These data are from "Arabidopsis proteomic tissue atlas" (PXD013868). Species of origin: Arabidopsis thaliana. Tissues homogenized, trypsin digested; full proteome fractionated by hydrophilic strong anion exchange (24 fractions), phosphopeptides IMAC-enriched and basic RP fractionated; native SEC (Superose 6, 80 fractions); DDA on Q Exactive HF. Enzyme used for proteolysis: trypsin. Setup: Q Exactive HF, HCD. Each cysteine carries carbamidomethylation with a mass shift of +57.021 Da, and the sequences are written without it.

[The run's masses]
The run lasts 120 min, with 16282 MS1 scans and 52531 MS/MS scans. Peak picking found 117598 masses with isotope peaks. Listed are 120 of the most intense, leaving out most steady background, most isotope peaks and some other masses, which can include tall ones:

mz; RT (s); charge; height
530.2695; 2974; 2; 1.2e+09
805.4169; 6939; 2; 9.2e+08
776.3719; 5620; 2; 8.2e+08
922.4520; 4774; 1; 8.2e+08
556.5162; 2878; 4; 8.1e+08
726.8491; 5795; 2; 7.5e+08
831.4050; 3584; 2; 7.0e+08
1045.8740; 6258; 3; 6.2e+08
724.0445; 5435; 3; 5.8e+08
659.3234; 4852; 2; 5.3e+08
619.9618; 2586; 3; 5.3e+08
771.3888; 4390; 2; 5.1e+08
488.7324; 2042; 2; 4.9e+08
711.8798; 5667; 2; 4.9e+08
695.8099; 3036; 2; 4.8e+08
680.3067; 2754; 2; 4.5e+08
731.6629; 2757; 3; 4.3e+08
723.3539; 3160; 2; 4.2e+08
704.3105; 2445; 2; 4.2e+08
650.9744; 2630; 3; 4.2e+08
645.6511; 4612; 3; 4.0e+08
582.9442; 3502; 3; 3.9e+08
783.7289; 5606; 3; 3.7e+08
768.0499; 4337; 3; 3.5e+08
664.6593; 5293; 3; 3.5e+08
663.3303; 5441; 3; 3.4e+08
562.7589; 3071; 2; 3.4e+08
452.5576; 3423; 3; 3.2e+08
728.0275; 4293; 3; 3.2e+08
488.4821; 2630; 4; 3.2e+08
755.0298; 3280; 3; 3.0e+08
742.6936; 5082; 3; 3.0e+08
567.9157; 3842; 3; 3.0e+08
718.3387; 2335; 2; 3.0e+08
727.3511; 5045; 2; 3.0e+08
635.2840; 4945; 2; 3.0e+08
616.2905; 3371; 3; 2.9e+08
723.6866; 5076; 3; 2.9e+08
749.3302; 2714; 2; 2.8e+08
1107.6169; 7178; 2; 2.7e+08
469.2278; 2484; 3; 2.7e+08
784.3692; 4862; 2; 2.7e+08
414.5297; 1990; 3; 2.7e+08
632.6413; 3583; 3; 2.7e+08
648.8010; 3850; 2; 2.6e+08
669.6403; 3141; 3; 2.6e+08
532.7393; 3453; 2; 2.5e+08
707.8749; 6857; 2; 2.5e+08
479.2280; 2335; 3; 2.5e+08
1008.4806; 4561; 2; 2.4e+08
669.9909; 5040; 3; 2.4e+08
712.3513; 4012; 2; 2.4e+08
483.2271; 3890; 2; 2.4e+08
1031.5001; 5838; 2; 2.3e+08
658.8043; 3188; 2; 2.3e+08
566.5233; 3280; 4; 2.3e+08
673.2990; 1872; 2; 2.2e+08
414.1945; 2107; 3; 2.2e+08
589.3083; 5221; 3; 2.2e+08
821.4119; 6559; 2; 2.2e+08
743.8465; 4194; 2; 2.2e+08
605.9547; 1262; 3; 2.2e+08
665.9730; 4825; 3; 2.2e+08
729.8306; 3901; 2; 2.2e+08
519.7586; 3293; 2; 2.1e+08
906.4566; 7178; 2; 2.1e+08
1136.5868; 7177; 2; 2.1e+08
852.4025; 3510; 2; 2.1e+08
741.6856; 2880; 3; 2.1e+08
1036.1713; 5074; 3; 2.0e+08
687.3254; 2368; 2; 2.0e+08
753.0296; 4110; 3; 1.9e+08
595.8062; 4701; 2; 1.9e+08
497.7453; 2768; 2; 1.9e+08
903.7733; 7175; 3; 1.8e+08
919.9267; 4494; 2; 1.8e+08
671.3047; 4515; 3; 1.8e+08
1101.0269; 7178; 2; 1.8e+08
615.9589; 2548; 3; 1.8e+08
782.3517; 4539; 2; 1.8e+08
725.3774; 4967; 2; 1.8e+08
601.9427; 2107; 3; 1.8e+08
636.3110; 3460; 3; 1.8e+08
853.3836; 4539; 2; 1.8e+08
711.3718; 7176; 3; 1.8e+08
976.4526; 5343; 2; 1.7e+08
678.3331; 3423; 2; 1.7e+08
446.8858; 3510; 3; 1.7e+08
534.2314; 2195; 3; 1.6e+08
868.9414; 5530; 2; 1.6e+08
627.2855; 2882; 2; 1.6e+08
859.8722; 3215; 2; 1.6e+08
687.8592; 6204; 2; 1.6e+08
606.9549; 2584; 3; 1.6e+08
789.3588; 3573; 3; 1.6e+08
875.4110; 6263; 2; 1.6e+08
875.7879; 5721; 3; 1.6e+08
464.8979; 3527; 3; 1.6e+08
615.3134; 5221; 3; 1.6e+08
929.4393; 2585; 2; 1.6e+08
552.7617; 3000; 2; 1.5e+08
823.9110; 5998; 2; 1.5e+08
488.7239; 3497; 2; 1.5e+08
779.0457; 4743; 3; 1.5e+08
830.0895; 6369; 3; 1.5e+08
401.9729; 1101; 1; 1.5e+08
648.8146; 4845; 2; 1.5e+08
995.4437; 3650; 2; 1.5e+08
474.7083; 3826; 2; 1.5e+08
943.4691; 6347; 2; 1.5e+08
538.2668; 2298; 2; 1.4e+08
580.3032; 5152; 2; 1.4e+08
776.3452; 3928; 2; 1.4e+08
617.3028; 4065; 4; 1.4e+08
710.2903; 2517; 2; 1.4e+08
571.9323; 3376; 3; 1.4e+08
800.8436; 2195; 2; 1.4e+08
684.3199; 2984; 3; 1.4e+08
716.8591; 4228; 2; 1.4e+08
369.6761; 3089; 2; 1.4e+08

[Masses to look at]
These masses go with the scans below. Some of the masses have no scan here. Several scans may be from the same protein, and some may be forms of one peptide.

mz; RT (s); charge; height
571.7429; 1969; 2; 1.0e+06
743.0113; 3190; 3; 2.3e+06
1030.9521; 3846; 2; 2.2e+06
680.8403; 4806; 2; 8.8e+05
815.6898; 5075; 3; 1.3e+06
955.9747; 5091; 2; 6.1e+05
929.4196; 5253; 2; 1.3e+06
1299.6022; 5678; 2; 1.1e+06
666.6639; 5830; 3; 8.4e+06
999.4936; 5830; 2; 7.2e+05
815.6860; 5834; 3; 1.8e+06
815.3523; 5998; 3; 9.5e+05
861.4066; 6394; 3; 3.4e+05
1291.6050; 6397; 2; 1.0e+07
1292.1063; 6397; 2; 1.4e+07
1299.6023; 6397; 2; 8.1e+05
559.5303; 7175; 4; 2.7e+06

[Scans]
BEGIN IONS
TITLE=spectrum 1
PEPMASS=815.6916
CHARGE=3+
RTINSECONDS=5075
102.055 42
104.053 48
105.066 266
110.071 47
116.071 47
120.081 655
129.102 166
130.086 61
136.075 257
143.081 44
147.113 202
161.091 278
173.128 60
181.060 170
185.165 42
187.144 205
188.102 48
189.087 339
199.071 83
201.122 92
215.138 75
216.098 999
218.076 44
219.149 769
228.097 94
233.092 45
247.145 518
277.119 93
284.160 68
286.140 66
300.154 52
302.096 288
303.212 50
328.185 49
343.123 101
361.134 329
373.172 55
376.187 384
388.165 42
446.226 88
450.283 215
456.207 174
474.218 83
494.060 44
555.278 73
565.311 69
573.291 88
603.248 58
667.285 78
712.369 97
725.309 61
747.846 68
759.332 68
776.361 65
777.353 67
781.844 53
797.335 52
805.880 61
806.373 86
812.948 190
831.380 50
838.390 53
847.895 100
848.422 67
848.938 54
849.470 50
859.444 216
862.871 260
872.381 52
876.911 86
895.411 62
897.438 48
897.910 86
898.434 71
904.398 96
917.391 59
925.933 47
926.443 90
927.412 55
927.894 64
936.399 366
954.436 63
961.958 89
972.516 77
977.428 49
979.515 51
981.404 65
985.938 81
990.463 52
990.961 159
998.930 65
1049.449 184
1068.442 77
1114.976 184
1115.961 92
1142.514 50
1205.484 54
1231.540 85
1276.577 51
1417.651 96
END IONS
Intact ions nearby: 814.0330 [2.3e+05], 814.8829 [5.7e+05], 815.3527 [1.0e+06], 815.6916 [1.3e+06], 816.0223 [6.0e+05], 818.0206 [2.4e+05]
Leading candidate: SQMTDSASSGDM(ox)EEIFFDFRK selected as M+1, very likely
Ions assigned: b2 (216.098), imm(F) (120.081), int(DSAS) (361.134), y6 (859.444), y3 (450.283), y1 (147.113), y18++ (1049.449), y19++ (1114.976), y1-H2O (129.102), y5 (712.369), y15++ (897.910), b2-NH3 (199.071), y7 (972.516), y4 (565.311), y17++ (998.930), y1-NH3 (130.086), y2 (303.212), imm(M) (104.053), a2 (188.102), imm(E) (102.055)

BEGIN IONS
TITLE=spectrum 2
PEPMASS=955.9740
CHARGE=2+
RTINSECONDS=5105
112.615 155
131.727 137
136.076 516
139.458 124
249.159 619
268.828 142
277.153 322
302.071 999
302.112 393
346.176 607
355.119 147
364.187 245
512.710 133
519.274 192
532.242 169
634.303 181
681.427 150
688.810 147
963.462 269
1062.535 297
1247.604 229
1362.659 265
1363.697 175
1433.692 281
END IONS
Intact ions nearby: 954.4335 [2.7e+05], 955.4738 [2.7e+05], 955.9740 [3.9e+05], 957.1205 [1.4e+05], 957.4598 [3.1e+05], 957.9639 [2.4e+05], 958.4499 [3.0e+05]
Leading candidate: unidentified

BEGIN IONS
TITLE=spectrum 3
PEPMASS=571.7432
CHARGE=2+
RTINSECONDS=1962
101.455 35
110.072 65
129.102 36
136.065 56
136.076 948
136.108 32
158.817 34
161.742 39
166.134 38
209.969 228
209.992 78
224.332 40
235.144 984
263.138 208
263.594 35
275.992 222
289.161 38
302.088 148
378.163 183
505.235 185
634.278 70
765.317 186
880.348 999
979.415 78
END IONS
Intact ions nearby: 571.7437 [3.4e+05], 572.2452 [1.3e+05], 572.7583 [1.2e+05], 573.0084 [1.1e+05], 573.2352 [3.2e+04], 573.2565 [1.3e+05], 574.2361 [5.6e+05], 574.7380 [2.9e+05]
Leading candidate: YVDMESENR, near certain
Ions assigned: y7 (880.348), a2 (235.144), imm(Y) (136.076), b2 (263.138), y6 (765.317), y4 (505.235), b3 (378.163), y8 (979.415), y5 (634.278), y2 (289.161)

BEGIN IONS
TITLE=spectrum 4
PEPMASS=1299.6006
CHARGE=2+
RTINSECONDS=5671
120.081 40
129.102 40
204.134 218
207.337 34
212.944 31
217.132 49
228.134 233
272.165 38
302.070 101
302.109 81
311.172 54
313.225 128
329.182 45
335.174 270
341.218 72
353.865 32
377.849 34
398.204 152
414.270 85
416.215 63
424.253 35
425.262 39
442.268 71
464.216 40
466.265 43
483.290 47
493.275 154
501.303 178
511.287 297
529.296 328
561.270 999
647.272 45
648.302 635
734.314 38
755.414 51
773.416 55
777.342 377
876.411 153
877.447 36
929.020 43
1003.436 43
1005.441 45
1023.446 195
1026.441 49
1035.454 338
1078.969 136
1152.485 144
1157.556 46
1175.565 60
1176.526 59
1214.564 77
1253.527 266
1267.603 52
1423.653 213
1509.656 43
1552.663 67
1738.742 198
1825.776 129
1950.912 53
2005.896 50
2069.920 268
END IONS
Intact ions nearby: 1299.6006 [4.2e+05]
Leading candidate: GLGLTSPFSGEEGLTEM(ox)VESPEMGK, near certain
Ions assigned: y5 (561.270), y6 (648.302), y7 (777.342), y19++ (1035.454), b6 (529.296), b6-H2O (511.287), y3 (335.174), y19 (2069.920), y11 (1253.527), b3 (228.134), y2 (204.134), y13 (1423.653), y16 (1738.742), y9 (1023.446), a6 (501.303), y8 (876.411), y10 (1152.485), y20++ (1078.969), y17 (1825.776), a4 (313.225), a5 (414.270), y23++ (1214.564), b4 (341.218), b5 (442.268), y14 (1552.663), b12 (1175.565), b8 (773.416), b19 (1950.912), precursor-CH4SO++ (1267.603), b8-H2O (755.414), y19-CH4SO (2005.896), y19-H2O++ (1026.441), b12-H2O (1157.556), y9-H2O (1005.441), y1-H2O (129.102), imm(F) (120.081), y4 (464.216), b5-H2O (424.253)

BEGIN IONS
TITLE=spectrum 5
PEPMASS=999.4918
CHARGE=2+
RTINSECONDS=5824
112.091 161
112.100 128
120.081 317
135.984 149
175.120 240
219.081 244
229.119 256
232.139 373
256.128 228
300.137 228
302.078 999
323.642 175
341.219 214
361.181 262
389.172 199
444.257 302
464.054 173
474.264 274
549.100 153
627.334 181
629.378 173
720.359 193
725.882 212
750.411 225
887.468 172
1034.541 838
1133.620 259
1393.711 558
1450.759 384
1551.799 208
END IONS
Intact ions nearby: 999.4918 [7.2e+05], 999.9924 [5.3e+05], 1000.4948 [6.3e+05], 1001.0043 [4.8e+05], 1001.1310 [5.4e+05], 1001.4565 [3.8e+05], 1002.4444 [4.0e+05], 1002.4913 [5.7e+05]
Leading candidate: MSVETGPYVFHYIIEGR, near certain
Ions assigned: y8 (1034.541), y11 (1393.711), y12 (1450.759), y2 (232.139), imm(F) (120.081), y4 (474.264), y3 (361.181), y9 (1133.620), int(VE) (229.119), b2 (219.081), y1 (175.120), int(TGP) (256.128), b3-H2O (300.137), y6 (750.411), y12++ (725.882), y13 (1551.799), y7 (887.468)

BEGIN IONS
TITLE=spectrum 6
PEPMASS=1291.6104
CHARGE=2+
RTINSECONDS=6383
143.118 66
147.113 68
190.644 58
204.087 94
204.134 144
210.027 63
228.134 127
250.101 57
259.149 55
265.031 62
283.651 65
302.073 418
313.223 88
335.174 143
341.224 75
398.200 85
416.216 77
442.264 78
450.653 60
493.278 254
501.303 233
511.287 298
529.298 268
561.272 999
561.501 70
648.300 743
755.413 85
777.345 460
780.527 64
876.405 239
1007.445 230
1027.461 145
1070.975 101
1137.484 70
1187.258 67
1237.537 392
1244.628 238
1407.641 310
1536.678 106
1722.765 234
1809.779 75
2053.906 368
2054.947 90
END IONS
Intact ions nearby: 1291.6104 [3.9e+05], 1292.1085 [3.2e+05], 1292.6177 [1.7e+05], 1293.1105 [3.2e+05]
Compared with scan 4, this peptide measures about 15.98 Da lighter. Shared peaks include that scan's b5, b6, y2, y3, y5, y6, y7 and y8. Shifted by that mass: scan 4's y9 to 1007.445, y11 to 1237.537, y14 to 1536.678, y16 to 1722.765, y17 to 1809.779.
Leading candidate: GLGLTSPFSGEEGLTEMVESPEMGK, very likely
Ions assigned: y5 (561.272), y6 (648.300), y7 (777.345), y11 (1237.537), y19 (2053.906), y13 (1407.641), b6-H2O (511.287), b6 (529.298), y8 (876.405), y16 (1722.765), a6 (501.303), y9 (1007.445), y19++ (1027.461), y2 (204.134), y3 (335.174), b3 (228.134), y14 (1536.678), y20++ (1070.975), a4 (313.223), b8-H2O (755.413), b5 (442.264), y17 (1809.779), b4 (341.224), y1 (147.113), a2 (143.118)

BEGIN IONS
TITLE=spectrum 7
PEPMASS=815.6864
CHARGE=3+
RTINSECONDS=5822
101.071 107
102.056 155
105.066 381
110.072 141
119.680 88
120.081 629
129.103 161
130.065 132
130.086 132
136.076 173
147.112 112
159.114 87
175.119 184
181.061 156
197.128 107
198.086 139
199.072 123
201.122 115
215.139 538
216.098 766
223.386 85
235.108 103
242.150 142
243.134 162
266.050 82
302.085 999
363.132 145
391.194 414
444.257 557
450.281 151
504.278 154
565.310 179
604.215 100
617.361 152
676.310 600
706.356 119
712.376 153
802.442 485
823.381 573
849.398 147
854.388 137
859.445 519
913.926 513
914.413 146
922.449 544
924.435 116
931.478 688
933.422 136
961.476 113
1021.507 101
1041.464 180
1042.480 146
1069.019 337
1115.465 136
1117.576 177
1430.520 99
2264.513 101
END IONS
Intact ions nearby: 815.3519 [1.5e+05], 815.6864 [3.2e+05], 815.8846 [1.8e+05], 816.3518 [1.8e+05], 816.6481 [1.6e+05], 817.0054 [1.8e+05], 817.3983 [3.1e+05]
Leading candidate: SQM(ox)TDSASSGDMEEIFFDFRK selected as M+1, very likely
Ions assigned: b2 (216.098), imm(F) (120.081), y6 (859.445), y18++ (1041.464), y4 (565.310), y1-H2O (129.103), imm(E) (102.056), y5 (712.376), y3 (450.281), b3 (363.132), b2-H2O (198.086), y14++ (854.388), y16++ (933.422), y1-NH3 (130.086), b2-NH3 (199.072), y1 (147.112), imm(Q) (101.071)

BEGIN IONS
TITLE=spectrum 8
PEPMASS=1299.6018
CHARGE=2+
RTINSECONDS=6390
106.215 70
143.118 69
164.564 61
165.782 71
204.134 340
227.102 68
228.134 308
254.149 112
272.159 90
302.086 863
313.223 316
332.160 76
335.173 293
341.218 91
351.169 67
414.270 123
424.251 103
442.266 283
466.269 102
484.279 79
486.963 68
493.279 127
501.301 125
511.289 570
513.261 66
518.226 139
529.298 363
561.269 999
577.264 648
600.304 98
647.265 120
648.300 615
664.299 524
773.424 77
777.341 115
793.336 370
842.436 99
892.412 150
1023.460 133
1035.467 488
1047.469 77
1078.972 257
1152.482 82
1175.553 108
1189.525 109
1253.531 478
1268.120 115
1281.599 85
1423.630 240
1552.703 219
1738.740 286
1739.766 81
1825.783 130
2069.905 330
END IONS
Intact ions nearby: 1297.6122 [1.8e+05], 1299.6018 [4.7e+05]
The same precursor as scan 4, but 12 min later. A modification may sit on another residue here, which would move the fragments between the two sites. Shared peaks include scan 4's y10, y11, y13, y16, y17, y19, y19++ and y20++.
Leading candidate: GLGLTSPFSGEEGLTEMVESPEM(ox)GK, near certain
Ions assigned: y5 (577.264), b6-H2O (511.289), y6 (664.299), y19++ (1035.467), y11 (1253.531), y7 (793.336), b6 (529.298), y2 (204.134), y19 (2069.905), a4 (313.223), b3 (228.134), y16 (1738.740), b5 (442.266), y20++ (1078.972), y13 (1423.630), y14 (1552.703), y8 (892.412), int(PFSGE) (518.226), y9 (1023.460), y17 (1825.783), a6 (501.301), a5 (414.270), y6-NH3 (647.265), int(GLT-H2O) (254.149), b12 (1175.553), b5-H2O (424.251), b9-H2O (842.436), b4 (341.218), int(GLT) (272.159), y10 (1152.482), b8 (773.424), int(SPF) (332.160), a2 (143.118), int(PE) (227.102), y3 (351.169)

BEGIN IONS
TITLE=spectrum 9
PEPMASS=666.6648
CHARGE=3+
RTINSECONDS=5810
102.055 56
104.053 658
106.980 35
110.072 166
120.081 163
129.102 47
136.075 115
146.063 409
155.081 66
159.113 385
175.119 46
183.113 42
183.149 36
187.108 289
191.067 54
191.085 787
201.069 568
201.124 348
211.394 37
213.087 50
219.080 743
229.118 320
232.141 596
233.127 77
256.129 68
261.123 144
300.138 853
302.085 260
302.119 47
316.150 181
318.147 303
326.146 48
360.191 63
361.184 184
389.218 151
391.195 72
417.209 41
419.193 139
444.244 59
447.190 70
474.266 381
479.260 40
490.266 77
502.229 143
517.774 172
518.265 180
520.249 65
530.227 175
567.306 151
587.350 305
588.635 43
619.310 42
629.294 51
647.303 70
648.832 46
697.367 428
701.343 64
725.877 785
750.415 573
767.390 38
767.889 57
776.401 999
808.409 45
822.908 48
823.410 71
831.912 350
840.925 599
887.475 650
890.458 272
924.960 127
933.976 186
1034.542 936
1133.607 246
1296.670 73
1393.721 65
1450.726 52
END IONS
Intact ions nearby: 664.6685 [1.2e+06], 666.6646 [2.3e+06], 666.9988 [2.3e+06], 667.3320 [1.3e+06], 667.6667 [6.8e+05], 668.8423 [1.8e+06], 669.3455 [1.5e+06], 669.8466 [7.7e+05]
The same neutral mass as scan 5, in a different charge state and at about the same time. The peaks in common include scan 5's y3, y4, y6, y7, y8, y9, y11 and y12++.
Leading candidate: MSVETGPYVFHYIIEGR, near certain
Ions assigned: y13++ (776.401), y8 (1034.542), b3-H2O (300.138), a2 (191.085), y12++ (725.877), b2 (219.080), imm(M) (104.053), y7 (887.475), y14++ (840.925), y2 (232.141), y6 (750.415), b2-H2O (201.069), y11++ (697.367), int(SV-CO) (159.113), y4 (474.266), y14-H2O++ (831.912), int(VE-CO) (201.124), int(VE) (229.118), y5 (587.350), b3 (318.147), int(SV) (187.108), y15++ (890.458), y9 (1133.607), y16++ (933.976), y3 (361.184), int(SVE) (316.150), b5-H2O (530.227), y8++ (517.774), imm(H) (110.072), imm(F) (120.081), y9++ (567.306), int(PY) (261.123), a4 (419.193), y16-H2O++ (924.960), imm(Y) (136.075), int(PY-CO) (233.127), y10 (1296.670), b4 (447.190), int(TGP) (256.129), int(GP) (155.081), y11 (1393.721), int(PYV) (360.191), y7++ (444.244), y13-NH3++ (767.889), imm(E) (102.055), y1 (175.119), y10++ (648.832), y13-H2O++ (767.390)

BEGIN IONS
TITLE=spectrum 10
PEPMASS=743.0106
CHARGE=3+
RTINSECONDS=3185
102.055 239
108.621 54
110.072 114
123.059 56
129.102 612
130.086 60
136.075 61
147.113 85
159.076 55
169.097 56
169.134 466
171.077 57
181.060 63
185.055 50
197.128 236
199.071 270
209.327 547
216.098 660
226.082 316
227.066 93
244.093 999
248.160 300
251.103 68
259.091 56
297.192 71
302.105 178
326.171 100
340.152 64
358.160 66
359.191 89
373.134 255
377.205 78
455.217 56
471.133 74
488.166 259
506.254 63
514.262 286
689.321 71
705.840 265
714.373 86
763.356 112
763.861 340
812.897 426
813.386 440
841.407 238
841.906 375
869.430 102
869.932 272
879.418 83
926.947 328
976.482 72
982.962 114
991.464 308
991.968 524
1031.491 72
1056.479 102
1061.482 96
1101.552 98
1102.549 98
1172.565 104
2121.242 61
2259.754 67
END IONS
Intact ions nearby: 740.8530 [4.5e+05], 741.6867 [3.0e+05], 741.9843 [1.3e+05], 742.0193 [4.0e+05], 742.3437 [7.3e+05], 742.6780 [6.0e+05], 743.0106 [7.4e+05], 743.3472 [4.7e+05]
Leading candidate: NEEDIVDTHANCLTVHETK selected as M+2, near certain
Ions assigned: b2 (244.093), a2 (216.098), y1-H2O (129.102), y17++ isotope (991.968), y14++ (812.897), y13++ isotope (763.861), y16++ (926.947), b2-H2O (226.082), y17++ (991.464), y2 (248.160), y4 (514.262), y15++ isotope (869.932), y12++ (705.840), b4 (488.166), b3 (373.134), imm(E) (102.055), imm(H) (110.072), y17-NH3++ (982.962), y13++ (763.356), y10 (1172.565), y15++ (869.430), y9 isotope (1102.549), y9 (1101.552), b2-NH3 (227.066), y3-H2O (359.191), y6 (714.373), y1 (147.113), y3 (377.205), b4-NH3 (471.133), int(EDI) (358.160), int(EDI-H2O) (340.152), y1-NH3 (130.086), int(EE) (259.091)

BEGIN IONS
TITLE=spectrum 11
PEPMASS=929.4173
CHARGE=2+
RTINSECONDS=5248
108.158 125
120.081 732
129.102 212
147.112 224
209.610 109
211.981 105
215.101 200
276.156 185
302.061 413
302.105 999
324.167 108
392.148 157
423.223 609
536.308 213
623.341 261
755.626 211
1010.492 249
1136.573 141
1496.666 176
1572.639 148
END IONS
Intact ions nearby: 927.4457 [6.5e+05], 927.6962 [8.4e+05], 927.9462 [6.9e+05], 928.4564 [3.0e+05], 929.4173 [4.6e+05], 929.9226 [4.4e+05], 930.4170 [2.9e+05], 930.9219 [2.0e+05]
Leading candidate: VDFEDNQNCLSLFEK, near certain
Ions assigned: imm(F) (120.081), y3 (423.223), y5 (623.341), y8 (1010.492), y1 (147.112), y4 (536.308), y1-H2O (129.102), b2 (215.101), y2 (276.156), y12 (1496.666)

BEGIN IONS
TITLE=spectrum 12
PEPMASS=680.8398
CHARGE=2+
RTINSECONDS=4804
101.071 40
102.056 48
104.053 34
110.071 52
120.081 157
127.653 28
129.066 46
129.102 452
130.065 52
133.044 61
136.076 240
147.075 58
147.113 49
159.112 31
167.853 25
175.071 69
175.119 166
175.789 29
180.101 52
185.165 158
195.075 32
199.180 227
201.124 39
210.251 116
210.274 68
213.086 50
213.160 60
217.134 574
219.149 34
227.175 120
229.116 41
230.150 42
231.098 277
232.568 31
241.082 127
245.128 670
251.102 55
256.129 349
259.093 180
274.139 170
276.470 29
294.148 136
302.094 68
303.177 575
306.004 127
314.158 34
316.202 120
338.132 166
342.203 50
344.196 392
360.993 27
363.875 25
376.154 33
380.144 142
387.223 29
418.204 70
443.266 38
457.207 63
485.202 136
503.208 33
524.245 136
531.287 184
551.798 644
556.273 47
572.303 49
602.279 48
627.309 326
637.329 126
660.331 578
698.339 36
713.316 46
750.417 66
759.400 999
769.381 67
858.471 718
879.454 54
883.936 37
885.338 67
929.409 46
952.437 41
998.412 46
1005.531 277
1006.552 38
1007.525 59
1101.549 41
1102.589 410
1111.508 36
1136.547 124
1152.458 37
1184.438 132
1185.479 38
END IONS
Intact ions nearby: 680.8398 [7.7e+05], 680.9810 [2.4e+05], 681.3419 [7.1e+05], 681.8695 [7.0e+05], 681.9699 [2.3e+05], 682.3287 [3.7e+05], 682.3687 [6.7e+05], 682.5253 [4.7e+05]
Leading candidate: EEPFVVELDQR, near certain
Ions assigned: y6 (759.400), y7 (858.471), int(PF) (245.128), y9++ (551.798), y5 (660.331), y2 (303.177), int(PF-CO) (217.134), y9 (1102.589), int(PFV) (344.196), a2 (231.098), y8 (1005.531), y4 (531.287), b2 (259.093), b3-H2O (338.132), y1 (175.119), imm(F) (120.081), b4-H2O (485.202), b2-H2O (241.082), y3 (418.204), int(VEL) (342.203), a1 (102.056), b5 (602.279), int(VE) (229.116), imm(Q) (101.071), int(VE-CO) (201.124), int(PFVV) (443.266), b4 (503.208)

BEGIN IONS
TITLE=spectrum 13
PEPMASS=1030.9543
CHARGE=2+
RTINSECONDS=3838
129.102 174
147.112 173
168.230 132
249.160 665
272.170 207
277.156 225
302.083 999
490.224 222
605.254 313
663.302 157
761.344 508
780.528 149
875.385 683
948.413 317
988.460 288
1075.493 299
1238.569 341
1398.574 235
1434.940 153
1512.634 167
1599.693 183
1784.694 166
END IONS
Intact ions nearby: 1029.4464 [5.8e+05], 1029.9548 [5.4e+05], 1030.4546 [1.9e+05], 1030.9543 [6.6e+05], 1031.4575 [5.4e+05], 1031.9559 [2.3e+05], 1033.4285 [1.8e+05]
Leading candidate: YLGQSNCYSINGVDDAER, near certain
Ions assigned: y8 (875.385), a2 (249.160), y7 (761.344), y11 (1238.569), y5 (605.254), y10 (1075.493), y9 (988.460), y12 (1398.574), b2 (277.156), y4 (490.224), y14 (1599.693), y13 (1512.634), b6 (663.302)

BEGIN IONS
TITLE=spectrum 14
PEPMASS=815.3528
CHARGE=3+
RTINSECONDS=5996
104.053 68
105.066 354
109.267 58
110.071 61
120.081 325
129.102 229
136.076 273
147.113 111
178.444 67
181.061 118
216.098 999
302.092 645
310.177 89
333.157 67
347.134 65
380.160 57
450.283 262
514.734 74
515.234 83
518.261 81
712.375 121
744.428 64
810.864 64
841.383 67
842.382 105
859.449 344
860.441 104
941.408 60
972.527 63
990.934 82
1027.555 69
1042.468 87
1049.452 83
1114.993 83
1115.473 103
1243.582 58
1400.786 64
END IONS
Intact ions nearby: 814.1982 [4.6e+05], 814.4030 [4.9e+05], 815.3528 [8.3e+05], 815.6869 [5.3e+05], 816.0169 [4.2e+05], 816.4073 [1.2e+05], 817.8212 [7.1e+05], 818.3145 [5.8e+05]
Leading candidate: SQMTDSASSGDM(ox)EEIFFDFRK, likely; or SQM(ox)TDSASSGDMEEIFFDFRK, long shot
Positional isomers that this scan does not fully resolve.
Ions assigned for the leading candidate: b2 (216.098), y6 (859.449), imm(F) (120.081), y3 (450.283), y1-H2O (129.102), y5 (712.375), y1 (147.113), y19++ (1114.993), y18++ (1049.452), imm(M) (104.053), b3 (347.134), y7 (972.527), y16++ (941.408)

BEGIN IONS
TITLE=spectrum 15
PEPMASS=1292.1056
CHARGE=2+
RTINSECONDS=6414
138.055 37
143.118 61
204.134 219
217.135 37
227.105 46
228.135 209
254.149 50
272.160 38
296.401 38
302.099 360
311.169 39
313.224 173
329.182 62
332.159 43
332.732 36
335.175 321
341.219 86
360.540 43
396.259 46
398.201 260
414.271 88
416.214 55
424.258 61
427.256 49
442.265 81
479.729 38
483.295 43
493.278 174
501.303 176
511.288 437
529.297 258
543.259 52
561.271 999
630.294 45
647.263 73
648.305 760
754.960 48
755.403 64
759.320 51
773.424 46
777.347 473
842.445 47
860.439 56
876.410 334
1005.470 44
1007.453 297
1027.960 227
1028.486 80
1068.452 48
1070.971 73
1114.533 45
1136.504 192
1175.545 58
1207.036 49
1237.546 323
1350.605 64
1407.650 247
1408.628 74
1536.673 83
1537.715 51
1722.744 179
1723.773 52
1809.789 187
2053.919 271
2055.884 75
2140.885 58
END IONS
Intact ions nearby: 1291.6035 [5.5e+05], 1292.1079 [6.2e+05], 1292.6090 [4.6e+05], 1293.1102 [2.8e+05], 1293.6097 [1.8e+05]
Leading candidate: GLGLTSPFSGEEGLTEMVESPEMGK selected as M+1, near certain
Ions assigned: y5 (561.271), y6 (648.305), y7 (777.347), b6-H2O (511.288), y8 (876.410), y11 (1237.546), y3 (335.175), y9 (1007.453), y19 (2053.919), b6 (529.297), y13 (1407.650), y2 (204.134), b3 (228.135), y10 (1136.504), y17 (1809.789), y16 (1722.744), a6 (501.303), a4 (313.224), a5 (414.271), b4 (341.219), y14 (1536.673), b5 (442.265), b11-H2O (1028.486), y20++ (1070.971), int(PFSGEE) (647.263), b8-H2O (755.403), y12 (1350.605), b5-H2O (424.258), a2 (143.118), b12 (1175.545), b9 (860.439), y5-H2O (543.259), y7-H2O (759.320), int(GLT-H2O) (254.149), b9-H2O (842.445), b8 (773.424), y6-H2O (630.294), int(SPF) (332.159), int(GLT) (272.160)

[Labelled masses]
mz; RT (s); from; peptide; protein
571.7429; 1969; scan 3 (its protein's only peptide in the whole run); YVDMESENR; hypothetical protein (A0A7G2F1S7) (rests on one peptide)
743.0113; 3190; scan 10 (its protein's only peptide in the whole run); NEEDIVDTHANCLTVHETK selected as M+2; KIN13B (rests on one peptide)
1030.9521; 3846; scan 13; YLGQSNCYSINGVDDAER; VIII-1
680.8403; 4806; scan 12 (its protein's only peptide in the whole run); EEPFVVELDQR; GRXC3 (rests on one peptide)
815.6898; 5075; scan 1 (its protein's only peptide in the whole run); SQMTDSASSGDM(ox)EEIFFDFRK selected as M+1; PDR2 (rests on one peptide)
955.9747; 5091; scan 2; unknown; -
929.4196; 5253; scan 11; VDFEDNQNCLSLFEK; VIII-1
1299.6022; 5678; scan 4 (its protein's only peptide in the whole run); GLGLTSPFSGEEGLTEM(ox)VESPEMGK; At1g47710 (rests on one peptide)
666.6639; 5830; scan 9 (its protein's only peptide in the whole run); MSVETGPYVFHYIIEGR; SEC221 (rests on one peptide)
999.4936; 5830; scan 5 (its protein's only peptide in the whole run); MSVETGPYVFHYIIEGR; SEC221 (rests on one peptide)
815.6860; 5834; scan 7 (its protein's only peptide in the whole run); SQM(ox)TDSASSGDMEEIFFDFRK selected as M+1; PDR2 (rests on one peptide)
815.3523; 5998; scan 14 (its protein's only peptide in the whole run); SQMTDSASSGDM(ox)EEIFFDFRK (site uncertain); PDR2 (rests on one peptide)
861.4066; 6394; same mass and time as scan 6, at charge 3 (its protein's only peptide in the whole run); GLGLTSPFSGEEGLTEMVESPEMGK; At1g47710 (rests on one peptide)
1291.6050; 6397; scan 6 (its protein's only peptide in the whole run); GLGLTSPFSGEEGLTEMVESPEMGK; At1g47710 (rests on one peptide)
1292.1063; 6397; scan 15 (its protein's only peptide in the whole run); GLGLTSPFSGEEGLTEMVESPEMGK selected as M+1; At1g47710 (rests on one peptide)
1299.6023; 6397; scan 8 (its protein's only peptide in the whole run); GLGLTSPFSGEEGLTEMVESPEM(ox)GK; At1g47710 (rests on one peptide)
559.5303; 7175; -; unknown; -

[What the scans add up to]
- Scans 11 and 13: 2 peptides of Myosin-1 (VIII-1, Q9LHE9). These scans cover residues 377-394 and 578-592 of its 1166 residues.